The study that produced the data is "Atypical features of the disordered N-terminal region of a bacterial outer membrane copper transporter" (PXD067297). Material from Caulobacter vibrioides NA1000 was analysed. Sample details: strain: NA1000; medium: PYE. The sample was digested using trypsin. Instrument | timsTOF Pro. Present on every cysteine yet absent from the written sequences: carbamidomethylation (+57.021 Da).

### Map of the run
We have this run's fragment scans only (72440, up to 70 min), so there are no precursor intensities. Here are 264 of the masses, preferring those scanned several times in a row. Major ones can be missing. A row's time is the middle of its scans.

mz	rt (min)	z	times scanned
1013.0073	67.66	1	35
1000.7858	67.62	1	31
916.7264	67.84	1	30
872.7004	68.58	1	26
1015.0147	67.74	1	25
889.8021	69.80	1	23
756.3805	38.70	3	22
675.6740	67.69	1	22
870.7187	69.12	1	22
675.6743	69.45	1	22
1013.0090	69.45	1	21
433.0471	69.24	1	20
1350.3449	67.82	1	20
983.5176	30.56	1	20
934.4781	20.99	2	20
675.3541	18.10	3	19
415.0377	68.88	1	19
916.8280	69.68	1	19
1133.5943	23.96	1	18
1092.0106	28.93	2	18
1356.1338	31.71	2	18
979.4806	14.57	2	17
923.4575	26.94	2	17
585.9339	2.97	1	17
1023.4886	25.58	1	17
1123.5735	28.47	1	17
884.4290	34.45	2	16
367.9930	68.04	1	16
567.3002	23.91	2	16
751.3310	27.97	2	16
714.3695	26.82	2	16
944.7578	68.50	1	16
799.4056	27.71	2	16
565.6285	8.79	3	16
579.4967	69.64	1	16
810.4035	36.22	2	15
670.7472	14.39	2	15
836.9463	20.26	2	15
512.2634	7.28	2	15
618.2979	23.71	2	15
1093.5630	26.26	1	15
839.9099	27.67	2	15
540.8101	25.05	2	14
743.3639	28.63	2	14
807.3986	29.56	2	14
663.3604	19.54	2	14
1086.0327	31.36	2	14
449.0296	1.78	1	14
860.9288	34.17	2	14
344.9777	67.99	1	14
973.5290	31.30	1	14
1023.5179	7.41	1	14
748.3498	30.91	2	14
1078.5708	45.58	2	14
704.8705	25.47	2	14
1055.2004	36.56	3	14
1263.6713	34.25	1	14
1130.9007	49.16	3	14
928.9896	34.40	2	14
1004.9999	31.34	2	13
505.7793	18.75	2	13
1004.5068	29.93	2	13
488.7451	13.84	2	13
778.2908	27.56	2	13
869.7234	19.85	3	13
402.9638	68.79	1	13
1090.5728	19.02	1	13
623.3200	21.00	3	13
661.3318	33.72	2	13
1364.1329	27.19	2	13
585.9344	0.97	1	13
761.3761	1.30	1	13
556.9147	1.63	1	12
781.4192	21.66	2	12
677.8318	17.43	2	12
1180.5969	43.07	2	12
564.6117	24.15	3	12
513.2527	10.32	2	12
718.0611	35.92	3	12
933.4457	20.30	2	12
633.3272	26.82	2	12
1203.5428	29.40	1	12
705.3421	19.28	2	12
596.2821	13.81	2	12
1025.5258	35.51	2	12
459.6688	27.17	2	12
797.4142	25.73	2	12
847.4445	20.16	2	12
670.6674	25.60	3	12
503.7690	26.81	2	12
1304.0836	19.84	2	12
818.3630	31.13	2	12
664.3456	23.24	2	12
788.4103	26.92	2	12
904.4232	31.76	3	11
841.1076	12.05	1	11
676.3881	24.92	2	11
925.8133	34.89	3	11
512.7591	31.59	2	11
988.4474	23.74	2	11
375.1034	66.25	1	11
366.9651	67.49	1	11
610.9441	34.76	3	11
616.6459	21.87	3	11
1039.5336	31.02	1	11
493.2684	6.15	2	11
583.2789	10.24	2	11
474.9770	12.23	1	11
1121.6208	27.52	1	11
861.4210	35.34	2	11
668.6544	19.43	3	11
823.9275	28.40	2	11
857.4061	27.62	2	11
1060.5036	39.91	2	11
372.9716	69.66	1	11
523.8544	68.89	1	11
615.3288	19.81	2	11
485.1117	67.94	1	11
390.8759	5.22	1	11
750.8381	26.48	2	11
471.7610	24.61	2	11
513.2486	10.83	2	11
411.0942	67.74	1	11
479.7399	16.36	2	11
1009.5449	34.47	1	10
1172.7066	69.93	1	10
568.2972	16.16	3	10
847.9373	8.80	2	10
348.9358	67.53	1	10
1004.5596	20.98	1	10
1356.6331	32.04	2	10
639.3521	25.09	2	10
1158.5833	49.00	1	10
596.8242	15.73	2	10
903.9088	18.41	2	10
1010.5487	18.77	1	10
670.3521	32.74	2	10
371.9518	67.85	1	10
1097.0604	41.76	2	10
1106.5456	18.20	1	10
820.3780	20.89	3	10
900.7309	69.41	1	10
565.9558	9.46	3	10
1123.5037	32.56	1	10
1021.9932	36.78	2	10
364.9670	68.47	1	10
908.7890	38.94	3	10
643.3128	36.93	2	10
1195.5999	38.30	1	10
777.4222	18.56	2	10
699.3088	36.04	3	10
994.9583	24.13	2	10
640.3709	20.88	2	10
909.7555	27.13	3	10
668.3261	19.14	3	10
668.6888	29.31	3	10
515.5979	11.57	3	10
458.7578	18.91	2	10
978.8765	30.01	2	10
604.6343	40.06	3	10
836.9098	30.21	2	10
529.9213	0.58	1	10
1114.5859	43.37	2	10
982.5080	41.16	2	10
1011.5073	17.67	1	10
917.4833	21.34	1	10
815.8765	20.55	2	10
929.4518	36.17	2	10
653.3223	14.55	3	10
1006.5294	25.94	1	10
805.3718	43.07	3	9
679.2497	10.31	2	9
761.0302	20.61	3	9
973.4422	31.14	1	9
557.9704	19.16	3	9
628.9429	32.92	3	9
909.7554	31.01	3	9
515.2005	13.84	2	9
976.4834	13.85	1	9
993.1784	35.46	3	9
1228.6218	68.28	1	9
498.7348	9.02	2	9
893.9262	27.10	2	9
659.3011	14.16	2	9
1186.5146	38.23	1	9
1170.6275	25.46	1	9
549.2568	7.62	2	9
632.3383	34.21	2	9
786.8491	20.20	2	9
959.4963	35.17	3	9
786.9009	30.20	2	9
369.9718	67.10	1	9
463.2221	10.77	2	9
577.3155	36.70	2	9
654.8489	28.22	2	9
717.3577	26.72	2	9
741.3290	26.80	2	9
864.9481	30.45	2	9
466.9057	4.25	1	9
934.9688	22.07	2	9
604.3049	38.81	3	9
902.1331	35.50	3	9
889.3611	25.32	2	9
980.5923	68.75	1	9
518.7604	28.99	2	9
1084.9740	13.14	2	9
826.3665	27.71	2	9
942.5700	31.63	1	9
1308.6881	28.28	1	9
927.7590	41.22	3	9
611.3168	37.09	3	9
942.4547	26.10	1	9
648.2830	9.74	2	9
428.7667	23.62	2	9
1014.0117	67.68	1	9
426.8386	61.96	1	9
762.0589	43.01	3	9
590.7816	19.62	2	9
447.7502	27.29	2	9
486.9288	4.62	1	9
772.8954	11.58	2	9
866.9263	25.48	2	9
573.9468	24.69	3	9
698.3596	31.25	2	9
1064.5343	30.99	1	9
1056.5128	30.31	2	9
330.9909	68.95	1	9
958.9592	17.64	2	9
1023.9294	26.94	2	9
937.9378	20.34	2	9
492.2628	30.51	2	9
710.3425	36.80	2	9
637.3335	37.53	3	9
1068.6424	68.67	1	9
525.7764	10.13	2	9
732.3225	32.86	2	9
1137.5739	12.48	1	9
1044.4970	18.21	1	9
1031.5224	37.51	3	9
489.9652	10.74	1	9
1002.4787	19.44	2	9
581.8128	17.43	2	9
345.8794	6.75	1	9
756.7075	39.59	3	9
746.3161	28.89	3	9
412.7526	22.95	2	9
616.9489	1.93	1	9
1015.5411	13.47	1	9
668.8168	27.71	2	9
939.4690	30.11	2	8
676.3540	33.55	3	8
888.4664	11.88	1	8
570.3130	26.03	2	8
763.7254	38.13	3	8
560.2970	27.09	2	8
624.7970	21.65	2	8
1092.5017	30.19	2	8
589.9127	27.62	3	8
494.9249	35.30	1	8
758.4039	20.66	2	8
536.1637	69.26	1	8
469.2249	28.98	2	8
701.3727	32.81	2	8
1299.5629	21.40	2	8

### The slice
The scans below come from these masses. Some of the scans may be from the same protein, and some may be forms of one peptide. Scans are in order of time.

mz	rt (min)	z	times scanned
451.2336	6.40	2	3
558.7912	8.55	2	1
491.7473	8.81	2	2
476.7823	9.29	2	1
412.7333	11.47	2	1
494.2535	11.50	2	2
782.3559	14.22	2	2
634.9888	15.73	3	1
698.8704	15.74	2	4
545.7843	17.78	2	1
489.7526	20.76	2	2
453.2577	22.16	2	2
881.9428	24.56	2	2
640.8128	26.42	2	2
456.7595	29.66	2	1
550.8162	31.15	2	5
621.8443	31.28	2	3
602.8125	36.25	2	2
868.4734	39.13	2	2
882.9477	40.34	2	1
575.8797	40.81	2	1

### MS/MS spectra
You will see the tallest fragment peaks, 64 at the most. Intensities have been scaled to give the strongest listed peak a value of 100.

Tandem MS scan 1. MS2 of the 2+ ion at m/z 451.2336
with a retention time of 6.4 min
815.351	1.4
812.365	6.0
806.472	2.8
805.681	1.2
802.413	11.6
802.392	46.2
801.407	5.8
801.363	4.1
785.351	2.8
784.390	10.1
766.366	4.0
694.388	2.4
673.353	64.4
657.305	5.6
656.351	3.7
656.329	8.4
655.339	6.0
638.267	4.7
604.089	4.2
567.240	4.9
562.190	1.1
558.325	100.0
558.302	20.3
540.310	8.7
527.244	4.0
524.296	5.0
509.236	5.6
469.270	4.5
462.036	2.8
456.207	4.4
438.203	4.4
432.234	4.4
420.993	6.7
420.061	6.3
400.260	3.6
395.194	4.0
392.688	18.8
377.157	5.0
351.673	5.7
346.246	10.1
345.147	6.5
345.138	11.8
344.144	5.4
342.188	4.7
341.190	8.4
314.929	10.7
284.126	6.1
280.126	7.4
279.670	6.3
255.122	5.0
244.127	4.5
Peak annotations: 346.25 is y3, 558.33 is y5, 279.67 is y5++, 673.35 is y6, 802.39 is y7, 344.14 is b3, 540.31 is y5-H2O, 655.34 is y6-H2O, 656.33 is y6-NH3, 784.39 is y7-H2O, 392.69 is y7-H2O++, 244.13 is int DK, 456.21 is int DPDK
Proposed sequence: VEDPDKAK (probable, 95%)
From: Lipoprotein releasing system transmembrane protein lolE (CCNA_02007, A0A0H3C9A2)

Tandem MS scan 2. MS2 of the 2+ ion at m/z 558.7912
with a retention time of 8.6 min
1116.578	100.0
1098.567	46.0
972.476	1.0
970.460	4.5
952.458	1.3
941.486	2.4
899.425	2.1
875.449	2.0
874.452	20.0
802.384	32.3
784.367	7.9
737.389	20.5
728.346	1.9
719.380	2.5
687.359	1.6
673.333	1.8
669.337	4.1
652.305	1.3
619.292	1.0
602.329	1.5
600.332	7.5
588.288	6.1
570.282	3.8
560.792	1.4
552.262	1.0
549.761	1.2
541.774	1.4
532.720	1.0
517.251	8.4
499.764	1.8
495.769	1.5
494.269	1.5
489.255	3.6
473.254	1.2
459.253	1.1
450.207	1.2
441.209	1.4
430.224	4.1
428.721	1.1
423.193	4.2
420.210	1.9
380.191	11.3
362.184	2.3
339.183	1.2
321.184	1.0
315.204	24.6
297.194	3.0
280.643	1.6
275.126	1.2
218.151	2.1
Peak annotations: 218.15 is y2, 315.20 is y3, 430.22 is y4, 600.33 is y6, 737.39 is y7, 874.45 is y8, 494.27 is y9++, 380.19 is b3, 517.25 is b4, 588.29 is b5, 687.36 is b6, 802.38 is b7, 899.43 is b8, 970.46 is b9, 297.19 is y3-H2O, 719.38 is y7-H2O, 428.72 is y8-H2O++, 362.18 is b3-H2O, 570.28 is b5-H2O, 669.34 is b6-H2O, 784.37 is b7-H2O, 441.21 is b8-H2O++, 952.46 is b9-H2O, 489.26 is a4, 1116.58 is prec, 275.13 is int HH, 875.45 is y8 M+1
Proposed sequence: EIHHAVDPAK (secure, 99%)
From: Integral membrane protein (CCNA_00352, A0A0H3C4C4)

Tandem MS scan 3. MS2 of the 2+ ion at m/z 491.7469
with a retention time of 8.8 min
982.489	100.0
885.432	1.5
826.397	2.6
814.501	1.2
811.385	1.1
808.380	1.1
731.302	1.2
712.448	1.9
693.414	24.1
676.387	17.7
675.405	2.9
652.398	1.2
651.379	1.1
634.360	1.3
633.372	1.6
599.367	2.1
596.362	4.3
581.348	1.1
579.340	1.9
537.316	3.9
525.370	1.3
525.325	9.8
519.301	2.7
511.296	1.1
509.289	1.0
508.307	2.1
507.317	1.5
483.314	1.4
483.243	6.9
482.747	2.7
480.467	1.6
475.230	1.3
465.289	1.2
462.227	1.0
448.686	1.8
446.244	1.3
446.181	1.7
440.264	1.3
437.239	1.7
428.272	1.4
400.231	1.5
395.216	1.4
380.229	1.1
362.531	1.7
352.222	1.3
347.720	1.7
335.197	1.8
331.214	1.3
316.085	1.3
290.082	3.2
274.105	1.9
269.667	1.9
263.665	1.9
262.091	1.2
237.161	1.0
Peak annotations: 428.27 is y3, 525.33 is y4, 596.36 is y5, 693.41 is y6, 290.08 is b2, 808.38 is b7, 507.32 is y4-H2O, 579.34 is y5-NH3, 676.39 is y6-NH3, 482.75 is prec-H2O++, 982.49 is prec, 519.30 is int PAPPR
Proposed sequence: CEPAPPRR (secure, 99%)
From: Uncharacterized protein (CCNA_02523, A0A0H3CA02)

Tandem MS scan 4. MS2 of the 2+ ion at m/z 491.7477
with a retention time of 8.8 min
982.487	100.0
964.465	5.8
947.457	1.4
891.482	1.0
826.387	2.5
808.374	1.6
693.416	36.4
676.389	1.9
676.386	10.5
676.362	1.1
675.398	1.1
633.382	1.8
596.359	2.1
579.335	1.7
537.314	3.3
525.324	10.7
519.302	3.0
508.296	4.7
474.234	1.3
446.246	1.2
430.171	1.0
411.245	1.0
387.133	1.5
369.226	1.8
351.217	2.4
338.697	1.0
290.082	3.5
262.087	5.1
The same precursor as scan 3 and at about the same time. Shared peaks include scan 3's b2, b7, y4, y5 and y6.
Peak annotations: 525.32 is y4, 596.36 is y5, 693.42 is y6, 290.08 is b2, 387.13 is b3, 808.37 is b7, 411.25 is y3-NH3, 508.30 is y4-NH3, 579.34 is y5-NH3, 676.39 is y6-NH3, 338.70 is y6-NH3++, 262.09 is a2, 982.49 is prec, 519.30 is int PAPPR
Proposed sequence: CEPAPPRR (secure, 99%)
From: Uncharacterized protein (CCNA_02523, A0A0H3CA02)

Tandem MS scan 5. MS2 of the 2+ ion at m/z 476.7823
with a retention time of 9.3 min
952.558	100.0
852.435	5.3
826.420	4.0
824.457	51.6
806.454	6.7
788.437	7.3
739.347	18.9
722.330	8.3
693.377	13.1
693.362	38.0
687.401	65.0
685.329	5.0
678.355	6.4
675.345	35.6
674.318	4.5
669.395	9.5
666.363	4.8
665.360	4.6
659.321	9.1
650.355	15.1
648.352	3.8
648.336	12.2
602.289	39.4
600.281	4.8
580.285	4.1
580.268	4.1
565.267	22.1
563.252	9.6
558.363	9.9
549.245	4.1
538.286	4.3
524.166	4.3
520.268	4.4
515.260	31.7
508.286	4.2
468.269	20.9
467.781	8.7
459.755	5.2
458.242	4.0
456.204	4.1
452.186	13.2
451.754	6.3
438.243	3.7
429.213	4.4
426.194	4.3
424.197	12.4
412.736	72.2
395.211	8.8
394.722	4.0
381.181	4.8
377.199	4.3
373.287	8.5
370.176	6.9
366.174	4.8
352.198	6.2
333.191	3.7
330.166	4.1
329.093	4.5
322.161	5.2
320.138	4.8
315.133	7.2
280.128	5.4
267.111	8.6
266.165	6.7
Peak annotations: 373.29 is y3, 558.36 is y5, 687.40 is y6, 824.46 is y7, 412.74 is y7++, 266.17 is b2, 395.21 is b3, 580.29 is b5, 693.36 is b6, 806.45 is b7, 669.40 is y6-H2O, 377.20 is b3-H2O, 563.25 is b5-NH3, 675.35 is b6-H2O, 788.44 is b7-H2O, 394.72 is b7-H2O++, 467.78 is prec-H2O++, 468.27 is prec-NH3++, 952.56 is prec, 267.11 is int HE, 315.13 is int EAN
Proposed sequence: KHEANLLK (secure, 99%)
From: Lipoprotein (CCNA_03167, A0A0H3CCJ3)

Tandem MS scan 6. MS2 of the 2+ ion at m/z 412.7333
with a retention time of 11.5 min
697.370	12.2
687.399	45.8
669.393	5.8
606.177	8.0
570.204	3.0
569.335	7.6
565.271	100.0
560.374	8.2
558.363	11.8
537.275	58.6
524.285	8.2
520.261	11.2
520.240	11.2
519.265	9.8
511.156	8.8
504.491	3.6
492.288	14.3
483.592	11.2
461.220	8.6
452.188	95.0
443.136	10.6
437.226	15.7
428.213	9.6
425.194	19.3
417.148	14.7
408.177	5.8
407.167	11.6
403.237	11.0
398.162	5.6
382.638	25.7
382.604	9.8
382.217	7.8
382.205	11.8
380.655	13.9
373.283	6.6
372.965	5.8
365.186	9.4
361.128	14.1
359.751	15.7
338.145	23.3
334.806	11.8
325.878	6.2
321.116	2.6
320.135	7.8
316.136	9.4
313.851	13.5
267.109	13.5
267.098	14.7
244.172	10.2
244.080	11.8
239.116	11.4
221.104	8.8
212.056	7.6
Relative to scan 5, this peptide measures about 128.10 Da lighter. Shared peaks include that scan's y3, y5 and y6. Shifted by that mass: scan 5's b3 to 267.11 (b2 here), b5 to 452.19 (b4 here), b6 to 565.27 (b5 here).
Peak annotations: 373.28 is y3, 558.36 is y5, 687.40 is y6, 267.11 is b2, 338.15 is b3, 452.19 is b4, 565.27 is b5, 669.39 is y6-H2O, 320.14 is b3-H2O, 239.12 is a2, 537.28 is a5, 428.21 is int EANL
Proposed sequence: HEANLLK (probable, 95%)
From: Lipoprotein (CCNA_03167, A0A0H3CCJ3)

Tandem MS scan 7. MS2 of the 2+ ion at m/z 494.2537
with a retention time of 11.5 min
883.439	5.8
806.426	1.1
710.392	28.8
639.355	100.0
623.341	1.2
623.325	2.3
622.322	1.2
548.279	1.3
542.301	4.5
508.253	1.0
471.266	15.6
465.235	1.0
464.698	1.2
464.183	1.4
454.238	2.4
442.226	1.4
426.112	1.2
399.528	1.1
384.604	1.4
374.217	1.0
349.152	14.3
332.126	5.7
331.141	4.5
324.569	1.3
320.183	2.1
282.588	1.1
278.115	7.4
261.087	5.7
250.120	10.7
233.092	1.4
Peak annotations: 374.22 is y3, 471.27 is y4, 542.30 is y5, 639.36 is y6, 320.18 is y6++, 710.39 is y7, 278.12 is b2, 349.15 is b3, 454.24 is y4-NH3, 622.32 is y6-NH3, 261.09 is b2-NH3, 331.14 is b3-H2O, 332.13 is b3-NH3, 250.12 is a2
Proposed sequence: NYAPAPAQR (secure, 99%)
From: Uncharacterized protein (CCNA_02523, A0A0H3CA02)

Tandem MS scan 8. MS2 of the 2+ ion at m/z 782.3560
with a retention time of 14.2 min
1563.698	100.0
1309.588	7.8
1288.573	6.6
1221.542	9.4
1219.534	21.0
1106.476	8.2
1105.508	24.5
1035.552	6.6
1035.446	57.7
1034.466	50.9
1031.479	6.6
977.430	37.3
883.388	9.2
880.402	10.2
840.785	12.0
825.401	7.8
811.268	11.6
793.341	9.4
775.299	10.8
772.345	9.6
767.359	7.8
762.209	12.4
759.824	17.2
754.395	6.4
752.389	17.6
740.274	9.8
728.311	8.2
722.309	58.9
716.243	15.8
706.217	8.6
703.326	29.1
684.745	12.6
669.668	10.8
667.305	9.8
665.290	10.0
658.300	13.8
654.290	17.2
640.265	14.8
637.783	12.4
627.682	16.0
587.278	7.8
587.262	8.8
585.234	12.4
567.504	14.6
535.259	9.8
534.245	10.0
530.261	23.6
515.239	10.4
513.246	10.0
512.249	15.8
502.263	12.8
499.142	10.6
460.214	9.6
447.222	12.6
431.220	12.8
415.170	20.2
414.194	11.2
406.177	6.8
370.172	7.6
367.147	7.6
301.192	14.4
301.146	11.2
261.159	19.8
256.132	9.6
Peak annotations: 261.16 is y3, 447.22 is y5, 534.25 is y6, 665.29 is y7, 722.31 is y8, 793.34 is y9, 977.43 is y11, 1034.47 is y12, 1105.51 is y13, 1219.53 is y14, 703.33 is y16++, 530.26 is b6, 587.28 is b7, 1288.57 is y15-H2O, 512.25 is b6-H2O, 667.31 is b8-NH3, 502.26 is a6, 1563.70 is prec
Proposed sequence: ASVSNAGPSAGMSADGGK (secure, 99%)
From: Glucose/fructose transport protein (CCNA_00857, A0A0H3C6H3)

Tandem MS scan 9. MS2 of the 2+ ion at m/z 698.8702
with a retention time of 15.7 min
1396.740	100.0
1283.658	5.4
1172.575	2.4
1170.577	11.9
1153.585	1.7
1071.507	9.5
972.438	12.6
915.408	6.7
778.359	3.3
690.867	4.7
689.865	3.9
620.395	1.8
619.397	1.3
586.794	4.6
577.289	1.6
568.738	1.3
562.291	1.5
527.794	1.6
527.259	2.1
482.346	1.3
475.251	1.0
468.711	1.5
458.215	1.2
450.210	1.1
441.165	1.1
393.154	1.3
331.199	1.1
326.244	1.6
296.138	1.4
Peak annotations: 331.20 is y3, 475.25 is y5, 778.36 is y8, 915.41 is y9, 458.22 is y9++, 972.44 is y10, 1071.51 is y11, 1170.58 is y12, 1283.66 is y13, 326.24 is b3, 619.40 is b6, 1153.59 is b12, 689.87 is prec-H2O++, 1396.74 is prec, 296.14 is int GHT
Proposed sequence: IIVVGHTDSSGSPK (favoured, 75%)

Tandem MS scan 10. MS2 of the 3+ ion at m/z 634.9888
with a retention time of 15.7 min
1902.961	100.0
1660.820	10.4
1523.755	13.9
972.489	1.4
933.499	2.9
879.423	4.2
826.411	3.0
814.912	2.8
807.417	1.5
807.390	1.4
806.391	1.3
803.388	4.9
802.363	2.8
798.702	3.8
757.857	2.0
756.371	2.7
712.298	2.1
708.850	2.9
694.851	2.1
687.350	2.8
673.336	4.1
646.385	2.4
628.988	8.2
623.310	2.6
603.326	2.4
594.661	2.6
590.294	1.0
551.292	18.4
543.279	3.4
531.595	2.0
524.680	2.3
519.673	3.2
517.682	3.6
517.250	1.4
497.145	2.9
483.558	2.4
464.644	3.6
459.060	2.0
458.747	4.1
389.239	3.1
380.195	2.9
Relative to scan 2, the neutral mass is about 786.38 Da heavier. The peaks in common include scan 2's b3, b4 and b6. Moved by the same mass: scan 2's y7 to 1523.76 (y14 here), y8 to 1660.82 (y15 here).
Peak annotations: 389.24 is y3, 603.33 is y5, 933.50 is y8, 551.29 is y10++, 1523.76 is y14, 1660.82 is y15, 380.20 is b3, 517.25 is b4, 687.35 is b6, 757.86 is b14++, 628.99 is prec-H2O+++
Proposed sequence: EIHHAVDPAKSDDVLEK (secure, 99%)
From: Integral membrane protein (CCNA_00352, A0A0H3C4C4)

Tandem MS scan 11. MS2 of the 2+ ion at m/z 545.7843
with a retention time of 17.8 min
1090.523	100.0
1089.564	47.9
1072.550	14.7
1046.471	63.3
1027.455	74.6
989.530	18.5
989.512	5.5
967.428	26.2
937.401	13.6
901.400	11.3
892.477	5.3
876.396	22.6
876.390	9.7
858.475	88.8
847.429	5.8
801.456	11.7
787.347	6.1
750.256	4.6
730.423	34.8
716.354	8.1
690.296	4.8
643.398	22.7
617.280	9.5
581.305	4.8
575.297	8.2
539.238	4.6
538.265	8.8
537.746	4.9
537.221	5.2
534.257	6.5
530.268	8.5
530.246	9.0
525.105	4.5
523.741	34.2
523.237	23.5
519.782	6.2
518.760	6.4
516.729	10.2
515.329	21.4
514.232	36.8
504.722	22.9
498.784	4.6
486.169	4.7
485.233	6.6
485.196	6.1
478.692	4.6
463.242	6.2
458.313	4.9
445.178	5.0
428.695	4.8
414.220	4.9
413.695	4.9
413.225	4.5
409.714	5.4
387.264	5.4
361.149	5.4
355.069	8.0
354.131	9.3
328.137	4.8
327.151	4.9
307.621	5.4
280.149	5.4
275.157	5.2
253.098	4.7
Peak annotations: 387.26 is y3, 458.31 is y4, 515.33 is y5, 643.40 is y6, 730.42 is y7, 801.46 is y8, 858.48 is y9, 989.51 is y10, 361.15 is b4
Proposed sequence: TMGASQGAVLR (secure, 99%)
From: Lipoprotein releasing system transmembrane protein lolE (CCNA_02007, A0A0H3C9A2)

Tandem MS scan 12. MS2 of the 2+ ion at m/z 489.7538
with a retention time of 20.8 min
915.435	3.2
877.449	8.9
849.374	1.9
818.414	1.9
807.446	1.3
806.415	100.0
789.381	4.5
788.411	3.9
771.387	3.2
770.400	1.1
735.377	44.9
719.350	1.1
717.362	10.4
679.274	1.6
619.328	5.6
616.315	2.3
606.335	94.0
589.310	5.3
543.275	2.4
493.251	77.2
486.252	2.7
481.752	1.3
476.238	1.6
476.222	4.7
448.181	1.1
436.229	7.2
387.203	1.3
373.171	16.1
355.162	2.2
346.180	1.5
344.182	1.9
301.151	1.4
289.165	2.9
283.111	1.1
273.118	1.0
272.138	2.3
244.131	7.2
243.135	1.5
Peak annotations: 289.17 is y2, 436.23 is y3, 493.25 is y4, 606.34 is y5, 735.38 is y6, 806.42 is y7, 877.45 is y8, 244.13 is b3, 373.17 is b4, 486.25 is b5, 543.28 is b6, 272.14 is y2-NH3, 476.22 is y4-NH3, 589.31 is y5-NH3, 717.36 is y6-H2O, 788.41 is y7-H2O, 789.38 is y7-NH3, 355.16 is b4-H2O, 243.14 is int EI
Proposed sequence: TAAEIGFNR (secure, 99%)
From: Autotransporter protein (CCNA_00290, A0A0H3C5K7)

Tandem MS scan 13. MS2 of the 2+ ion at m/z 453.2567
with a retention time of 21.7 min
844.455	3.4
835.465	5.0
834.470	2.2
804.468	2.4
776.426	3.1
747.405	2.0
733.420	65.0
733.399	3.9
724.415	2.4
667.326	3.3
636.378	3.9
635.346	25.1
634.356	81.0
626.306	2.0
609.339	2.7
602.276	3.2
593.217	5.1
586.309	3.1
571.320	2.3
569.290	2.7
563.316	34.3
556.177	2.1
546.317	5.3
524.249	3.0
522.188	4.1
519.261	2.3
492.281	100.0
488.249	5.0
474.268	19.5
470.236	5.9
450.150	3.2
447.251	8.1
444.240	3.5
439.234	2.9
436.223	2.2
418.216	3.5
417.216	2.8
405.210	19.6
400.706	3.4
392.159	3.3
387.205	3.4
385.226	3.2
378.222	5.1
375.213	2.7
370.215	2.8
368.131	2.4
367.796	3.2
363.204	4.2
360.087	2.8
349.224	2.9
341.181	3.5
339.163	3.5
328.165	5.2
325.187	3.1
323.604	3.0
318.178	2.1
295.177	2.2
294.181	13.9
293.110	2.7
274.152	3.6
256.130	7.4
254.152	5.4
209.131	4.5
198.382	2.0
Peak annotations: 294.18 is y2, 492.28 is y4, 563.32 is y5, 634.36 is y6, 733.42 is y7, 834.47 is y8, 474.27 is y4-H2O, 254.15 is b3-H2O, 325.19 is b4-H2O, 341.18 is int AAPT
Proposed sequence: ATVAAPTFK (secure, 99%)
From: Autotransporter protein (CCNA_00290, A0A0H3C5K7)

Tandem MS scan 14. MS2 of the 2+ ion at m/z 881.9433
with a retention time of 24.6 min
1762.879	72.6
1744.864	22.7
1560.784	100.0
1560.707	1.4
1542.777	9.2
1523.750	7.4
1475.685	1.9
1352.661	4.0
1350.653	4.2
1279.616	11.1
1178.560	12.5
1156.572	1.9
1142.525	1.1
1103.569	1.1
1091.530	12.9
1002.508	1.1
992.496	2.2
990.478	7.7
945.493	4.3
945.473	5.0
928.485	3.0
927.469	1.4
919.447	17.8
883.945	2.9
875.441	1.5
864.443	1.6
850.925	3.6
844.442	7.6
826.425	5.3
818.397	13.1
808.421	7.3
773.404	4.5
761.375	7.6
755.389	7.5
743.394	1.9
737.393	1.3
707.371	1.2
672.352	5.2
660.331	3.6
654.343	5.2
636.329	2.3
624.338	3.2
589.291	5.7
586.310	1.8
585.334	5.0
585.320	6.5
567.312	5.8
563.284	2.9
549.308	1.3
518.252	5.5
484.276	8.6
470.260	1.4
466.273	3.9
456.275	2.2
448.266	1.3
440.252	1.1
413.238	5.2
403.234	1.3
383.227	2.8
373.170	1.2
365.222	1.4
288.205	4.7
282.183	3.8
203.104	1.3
Peak annotations: 288.21 is y2, 403.23 is y3, 518.25 is y4, 589.29 is y5, 660.33 is y6, 761.38 is y7, 818.40 is y8, 919.45 is y9, 990.48 is y10, 1091.53 is y11, 1178.56 is y12, 1279.62 is y13, 1350.65 is y14, 1560.78 is y16, 203.10 is b2, 413.24 is b4, 484.28 is b5, 585.32 is b6, 672.35 is b7, 773.40 is b8, 844.44 is b9, 945.49 is b10, 1002.51 is b11, 1103.57 is b12, 1475.69 is b16, 1542.78 is y16-H2O, 466.27 is b5-H2O, 567.31 is b6-H2O, 654.34 is b7-H2O, 755.39 is b8-H2O, 826.43 is b9-H2O, 927.47 is b10-H2O, 1156.57 is b13-H2O, 1762.88 is prec, 282.18 is int PIA, 383.23 is int TPIA, 470.26 is int PIATS
Proposed sequence: TTPIATSTATGTAADDIR (secure, 99%)
From: Autotransporter protein (CCNA_00290, A0A0H3C5K7)

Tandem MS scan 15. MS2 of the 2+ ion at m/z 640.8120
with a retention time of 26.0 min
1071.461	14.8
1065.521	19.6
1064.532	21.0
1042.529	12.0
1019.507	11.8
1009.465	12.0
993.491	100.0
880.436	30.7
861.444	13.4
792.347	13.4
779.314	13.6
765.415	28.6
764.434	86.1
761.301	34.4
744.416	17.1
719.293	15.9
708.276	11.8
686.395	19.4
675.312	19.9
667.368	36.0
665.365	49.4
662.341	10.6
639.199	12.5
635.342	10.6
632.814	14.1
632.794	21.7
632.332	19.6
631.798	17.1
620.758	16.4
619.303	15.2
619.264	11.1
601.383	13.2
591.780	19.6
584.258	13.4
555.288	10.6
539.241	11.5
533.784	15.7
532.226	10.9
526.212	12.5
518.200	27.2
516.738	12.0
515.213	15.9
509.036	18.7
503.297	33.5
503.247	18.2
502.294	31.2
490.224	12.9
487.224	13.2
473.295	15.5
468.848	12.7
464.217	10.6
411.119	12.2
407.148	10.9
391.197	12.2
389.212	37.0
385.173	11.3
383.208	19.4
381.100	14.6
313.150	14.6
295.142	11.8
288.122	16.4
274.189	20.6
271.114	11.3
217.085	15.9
Peak annotations: 274.19 is y2, 389.21 is y3, 502.29 is y4, 665.37 is y5, 764.43 is y6, 993.49 is y8, 1064.53 is y9, 217.09 is b2, 288.12 is b3, 779.31 is b7, 861.44 is y7-NH3, 761.30 is b7-H2O, 631.80 is prec-H2O++
Proposed sequence: TDAN(deam)NVYIDVR (uncertain, 60%); or TDANN(deam)VYIDVR (uncertain, 40%)
Positional isomers that this scan does not fully resolve.
From: Autotransporter protein (CCNA_00290, A0A0H3C5K7)

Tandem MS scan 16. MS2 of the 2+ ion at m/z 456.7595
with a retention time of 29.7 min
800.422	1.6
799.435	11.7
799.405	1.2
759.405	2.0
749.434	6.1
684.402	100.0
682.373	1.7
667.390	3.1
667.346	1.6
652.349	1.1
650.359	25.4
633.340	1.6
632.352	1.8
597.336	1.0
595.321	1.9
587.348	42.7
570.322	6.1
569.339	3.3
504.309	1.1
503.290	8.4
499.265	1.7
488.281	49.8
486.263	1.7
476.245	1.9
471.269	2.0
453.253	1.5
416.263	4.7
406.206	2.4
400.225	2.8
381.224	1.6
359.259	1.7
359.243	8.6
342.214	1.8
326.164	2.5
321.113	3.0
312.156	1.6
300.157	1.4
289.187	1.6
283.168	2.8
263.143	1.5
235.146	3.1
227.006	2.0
Peak annotations: 359.24 is y3, 488.28 is y4, 587.35 is y5, 684.40 is y6, 799.44 is y7, 400.23 is y7++, 342.21 is y3-NH3, 569.34 is y5-H2O, 570.32 is y5-NH3, 667.39 is y6-NH3, 300.16 is int VEA, 312.16 is int DPV
Proposed sequence: LDPVEALR (secure, 99%)
From: Lipoprotein releasing system transmembrane protein lolE (CCNA_02007, A0A0H3C9A2)

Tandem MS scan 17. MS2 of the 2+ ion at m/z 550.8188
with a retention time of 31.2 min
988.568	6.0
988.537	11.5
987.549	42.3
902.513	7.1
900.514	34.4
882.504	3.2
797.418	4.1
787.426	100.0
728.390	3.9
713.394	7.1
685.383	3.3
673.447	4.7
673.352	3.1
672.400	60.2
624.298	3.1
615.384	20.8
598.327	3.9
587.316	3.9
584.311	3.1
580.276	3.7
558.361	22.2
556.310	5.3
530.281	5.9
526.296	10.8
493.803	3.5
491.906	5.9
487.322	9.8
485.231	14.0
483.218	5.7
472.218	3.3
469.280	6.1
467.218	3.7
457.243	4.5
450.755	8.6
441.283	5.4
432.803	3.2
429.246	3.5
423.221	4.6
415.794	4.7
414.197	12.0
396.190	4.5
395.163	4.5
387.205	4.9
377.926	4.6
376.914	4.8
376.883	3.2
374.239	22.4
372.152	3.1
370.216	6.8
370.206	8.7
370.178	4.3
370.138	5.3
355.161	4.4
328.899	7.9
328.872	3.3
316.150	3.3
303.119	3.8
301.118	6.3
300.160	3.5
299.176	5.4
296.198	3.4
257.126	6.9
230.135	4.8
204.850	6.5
Peak annotations: 374.24 is y4, 487.32 is y5, 558.36 is y6, 615.38 is y7, 672.40 is y8, 787.43 is y9, 900.51 is y10, 450.76 is y10++, 987.55 is y11, 882.50 is y10-H2O, 296.20 is b3-H2O, 316.15 is int SID
Proposed sequence: LSIDGGAIAVGK (favoured, 75%); or LSIDGGAVALGK (outside chance, 25%)
More than one peptide fits the precursor and some of the fragments.
From: Autotransporter protein (CCNA_00290, A0A0H3C5K7), if the peptide is right

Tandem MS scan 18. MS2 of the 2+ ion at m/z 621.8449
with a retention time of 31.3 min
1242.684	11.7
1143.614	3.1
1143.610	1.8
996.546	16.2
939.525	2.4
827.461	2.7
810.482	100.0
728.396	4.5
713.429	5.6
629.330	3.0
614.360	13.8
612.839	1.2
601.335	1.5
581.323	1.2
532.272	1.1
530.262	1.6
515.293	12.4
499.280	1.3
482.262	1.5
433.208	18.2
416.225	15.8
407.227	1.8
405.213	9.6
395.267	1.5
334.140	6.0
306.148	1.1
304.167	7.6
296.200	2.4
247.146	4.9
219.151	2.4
Peak annotations: 416.23 is y4, 515.29 is y5, 614.36 is y6, 713.43 is y7, 810.48 is y8, 939.53 is y9, 996.55 is y10, 1143.61 is y11, 247.15 is b2, 304.17 is b3, 433.21 is b4, 530.26 is b5, 629.33 is b6, 728.40 is b7, 827.46 is b8, 219.15 is a2, 405.21 is a4, 601.34 is a6, 612.84 is prec-H2O++, 1242.68 is prec, 334.14 is int FGE, 395.27 is int PVVV
Proposed sequence: VFGEPVVVPSGR (secure, 99%)
From: Uncharacterized protein (CCNA_02523, A0A0H3CA02)

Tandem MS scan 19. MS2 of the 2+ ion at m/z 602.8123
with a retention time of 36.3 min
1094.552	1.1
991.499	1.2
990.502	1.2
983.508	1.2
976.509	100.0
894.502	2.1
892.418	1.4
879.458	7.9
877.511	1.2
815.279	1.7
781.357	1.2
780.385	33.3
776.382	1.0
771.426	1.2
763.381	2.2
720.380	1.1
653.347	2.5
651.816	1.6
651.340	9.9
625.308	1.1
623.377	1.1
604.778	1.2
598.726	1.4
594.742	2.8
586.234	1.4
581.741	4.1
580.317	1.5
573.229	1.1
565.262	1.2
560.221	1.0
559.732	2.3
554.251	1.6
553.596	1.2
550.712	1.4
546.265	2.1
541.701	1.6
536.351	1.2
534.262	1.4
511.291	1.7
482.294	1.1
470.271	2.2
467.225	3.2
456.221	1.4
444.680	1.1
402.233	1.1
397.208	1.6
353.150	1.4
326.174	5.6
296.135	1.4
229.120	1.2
Against scan 16, the neutral mass is about 292.11 Da heavier. Moved by the same mass, divided by the ion's charge: scan 16's y3 to 651.34 (y5 here), y4 to 780.39 (y6 here), y5 to 879.46 (y7 here), y6 to 976.51 (y8 here), y7++ to 546.27 (y9++ here).
Peak annotations: 467.23 is y3, 580.32 is y4, 651.34 is y5, 780.39 is y6, 879.46 is y7, 976.51 is y8, 546.27 is y9++, 229.12 is b2, 326.17 is b3, 625.31 is b6, 894.50 is b8, 720.38 is b7-H2O, 397.21 is int PVEA, 470.27 is int EALR
Proposed sequence: LDPVEALRYE (secure, 99%)
From: Lipoprotein releasing system transmembrane protein lolE (CCNA_02007, A0A0H3C9A2)

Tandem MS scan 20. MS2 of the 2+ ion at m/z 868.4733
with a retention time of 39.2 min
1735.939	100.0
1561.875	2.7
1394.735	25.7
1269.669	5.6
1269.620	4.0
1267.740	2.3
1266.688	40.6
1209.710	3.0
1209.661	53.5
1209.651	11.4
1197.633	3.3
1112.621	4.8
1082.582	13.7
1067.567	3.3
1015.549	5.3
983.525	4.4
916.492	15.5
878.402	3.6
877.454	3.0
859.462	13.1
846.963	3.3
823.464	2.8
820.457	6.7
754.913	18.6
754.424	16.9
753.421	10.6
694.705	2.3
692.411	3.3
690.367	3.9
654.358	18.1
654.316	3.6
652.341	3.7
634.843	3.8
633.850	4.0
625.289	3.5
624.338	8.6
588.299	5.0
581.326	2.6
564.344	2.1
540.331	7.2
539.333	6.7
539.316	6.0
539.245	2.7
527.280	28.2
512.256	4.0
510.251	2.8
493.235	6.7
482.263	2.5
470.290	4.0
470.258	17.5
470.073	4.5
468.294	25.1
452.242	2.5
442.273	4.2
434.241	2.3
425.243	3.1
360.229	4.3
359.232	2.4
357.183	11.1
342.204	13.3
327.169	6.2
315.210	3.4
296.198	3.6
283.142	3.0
Peak annotations: 468.29 is y4, 539.33 is y5, 654.36 is y6, 753.42 is y7, 916.49 is y8, 1015.55 is y9, 1112.62 is y10, 1209.66 is y11, 1266.69 is y12, 633.85 is y12++, 1394.74 is y13, 754.42 is y14++, 342.20 is b3, 470.26 is b4, 527.28 is b5, 624.34 is b6, 820.46 is b8, 983.53 is b9, 1082.58 is b10, 1197.63 is b11, 452.24 is b4-H2O, 510.25 is b5-NH3, 859.46 is prec-H2O++, 1735.94 is prec, 283.14 is int QGP
Proposed sequence: IDIQGPPVYVDAPPVR (secure, 99%)
From: Uncharacterized protein (CCNA_02523, A0A0H3CA02)

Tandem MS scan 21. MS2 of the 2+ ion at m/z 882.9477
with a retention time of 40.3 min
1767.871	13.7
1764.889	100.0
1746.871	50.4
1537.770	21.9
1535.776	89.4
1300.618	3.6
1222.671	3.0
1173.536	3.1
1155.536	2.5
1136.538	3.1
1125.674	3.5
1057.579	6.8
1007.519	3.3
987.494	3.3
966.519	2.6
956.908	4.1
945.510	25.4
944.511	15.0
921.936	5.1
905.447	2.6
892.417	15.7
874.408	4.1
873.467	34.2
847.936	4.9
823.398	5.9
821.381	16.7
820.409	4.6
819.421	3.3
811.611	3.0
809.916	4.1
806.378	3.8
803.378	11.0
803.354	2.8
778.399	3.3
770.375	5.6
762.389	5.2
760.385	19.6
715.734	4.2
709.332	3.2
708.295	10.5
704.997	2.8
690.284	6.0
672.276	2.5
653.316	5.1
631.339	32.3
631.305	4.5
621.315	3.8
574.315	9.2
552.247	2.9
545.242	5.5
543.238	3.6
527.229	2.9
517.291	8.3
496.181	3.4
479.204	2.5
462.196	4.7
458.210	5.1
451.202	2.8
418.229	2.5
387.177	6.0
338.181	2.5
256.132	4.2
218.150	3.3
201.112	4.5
Peak annotations: 218.15 is y2, 418.23 is y4, 517.29 is y5, 574.32 is y6, 631.34 is y7, 760.39 is y8, 873.47 is y9, 944.51 is y10, 1057.58 is y11, 1535.78 is y15, 458.21 is b5, 545.24 is b6, 708.30 is b7, 821.38 is b8, 892.42 is b9, 809.92 is y16-H2O++, 527.23 is b6-H2O, 690.28 is b7-H2O, 803.38 is b8-H2O, 874.41 is b9-H2O, 987.49 is b10-H2O, 1764.89 is prec
Proposed sequence: AGTPMSYLALEGGVEAAK (secure, 99%)
From: Autotransporter protein (CCNA_00290, A0A0H3C5K7)

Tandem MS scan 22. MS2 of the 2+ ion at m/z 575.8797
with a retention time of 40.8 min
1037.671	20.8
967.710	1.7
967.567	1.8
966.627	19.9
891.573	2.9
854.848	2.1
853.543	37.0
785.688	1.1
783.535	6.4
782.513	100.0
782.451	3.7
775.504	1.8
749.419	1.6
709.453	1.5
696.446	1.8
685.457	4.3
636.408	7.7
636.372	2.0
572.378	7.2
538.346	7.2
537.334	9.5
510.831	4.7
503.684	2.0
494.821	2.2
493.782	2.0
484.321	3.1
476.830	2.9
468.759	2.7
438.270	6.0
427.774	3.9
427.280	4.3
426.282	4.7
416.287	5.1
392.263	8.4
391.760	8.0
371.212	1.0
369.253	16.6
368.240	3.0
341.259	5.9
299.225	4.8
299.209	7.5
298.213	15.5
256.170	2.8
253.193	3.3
Peak annotations: 416.29 is y4, 572.38 is y6, 685.46 is y7, 782.51 is y8, 391.76 is y8++, 853.54 is y9, 427.28 is y9++, 966.63 is y10, 1037.67 is y11, 298.21 is b3, 369.25 is b4, 636.41 is b7, 510.83 is y11-NH3++, 438.27 is int PIGVA
Proposed sequence: IALAPIGVAVVK (secure, 99%)
From: Inner membrane protein YccF (CCNA_02196, A0A0H3CBF4)

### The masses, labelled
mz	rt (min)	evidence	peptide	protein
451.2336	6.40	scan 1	VEDPDKAK	Lipoprotein releasing system transmembrane protein lolE (A0A0H3C9A2)
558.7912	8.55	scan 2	EIHHAVDPAK	Integral membrane protein (A0A0H3C4C4)
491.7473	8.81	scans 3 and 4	CEPAPPRR	Uncharacterized protein (A0A0H3CA02)
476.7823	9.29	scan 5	KHEANLLK	Lipoprotein (A0A0H3CCJ3)
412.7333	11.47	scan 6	HEANLLK	Lipoprotein (A0A0H3CCJ3)
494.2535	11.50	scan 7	NYAPAPAQR	Uncharacterized protein (A0A0H3CA02)
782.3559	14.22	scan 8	ASVSNAGPSAGMSADGGK	Glucose/fructose transport protein (A0A0H3C6H3)
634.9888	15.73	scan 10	EIHHAVDPAKSDDVLEK	Integral membrane protein (A0A0H3C4C4)
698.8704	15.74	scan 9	IIVVGHTDSSGSPK (uncertain)	-
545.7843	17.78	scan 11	TMGASQGAVLR	Lipoprotein releasing system transmembrane protein lolE (A0A0H3C9A2)
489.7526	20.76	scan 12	TAAEIGFNR	Autotransporter protein (A0A0H3C5K7)
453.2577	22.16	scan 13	ATVAAPTFK	Autotransporter protein (A0A0H3C5K7)
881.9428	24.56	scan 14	TTPIATSTATGTAADDIR	Autotransporter protein (A0A0H3C5K7)
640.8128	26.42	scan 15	TDAN(deam)NVYIDVR (site uncertain)	Autotransporter protein (A0A0H3C5K7)
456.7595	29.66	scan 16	LDPVEALR	Lipoprotein releasing system transmembrane protein lolE (A0A0H3C9A2)
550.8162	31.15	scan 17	LSIDGGAIAVGK (uncertain)	Autotransporter protein (A0A0H3C5K7), if the peptide is right
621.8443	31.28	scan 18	VFGEPVVVPSGR	Uncharacterized protein (A0A0H3CA02)
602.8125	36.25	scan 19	LDPVEALRYE	Lipoprotein releasing system transmembrane protein lolE (A0A0H3C9A2)
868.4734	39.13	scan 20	IDIQGPPVYVDAPPVR	Uncharacterized protein (A0A0H3CA02)
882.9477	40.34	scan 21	AGTPMSYLALEGGVEAAK	Autotransporter protein (A0A0H3C5K7)
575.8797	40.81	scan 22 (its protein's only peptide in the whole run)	IALAPIGVAVVK	Inner membrane protein YccF (A0A0H3CBF4) (rests on one peptide)

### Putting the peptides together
- Scans 1, 11, 16 and 19: 4 peptides of Lipoprotein releasing system transmembrane protein lolE (CCNA_02007, A0A0H3C9A2). These scans cover residues 240-247, 319-329 and 417-426 of its 426 residues.
- Scans 2 and 10: 2 peptides of Integral membrane protein (CCNA_00352, A0A0H3C4C4). These scans cover residues 121-137 of its 265 residues.
- Scans 3, 4, 7, 18 and 20: 4 peptides of Uncharacterized protein (CCNA_02523, A0A0H3CA02). These scans cover residues 28-36, 92-119 and 157-164 of its 164 residues.
- Scans 5 and 6: 2 peptides of Lipoprotein (CCNA_03167, A0A0H3CCJ3). These scans cover residues 69-76 of its 284 residues.
- Scans 12, 13, 14, 15 and 21: 5 peptides of Autotransporter protein (CCNA_00290, A0A0H3C5K7). These scans cover residues 37-54, 484-492, 709-719, 722-730 and 1053-1070 of its 1085 residues. Scan 17 may belong here too.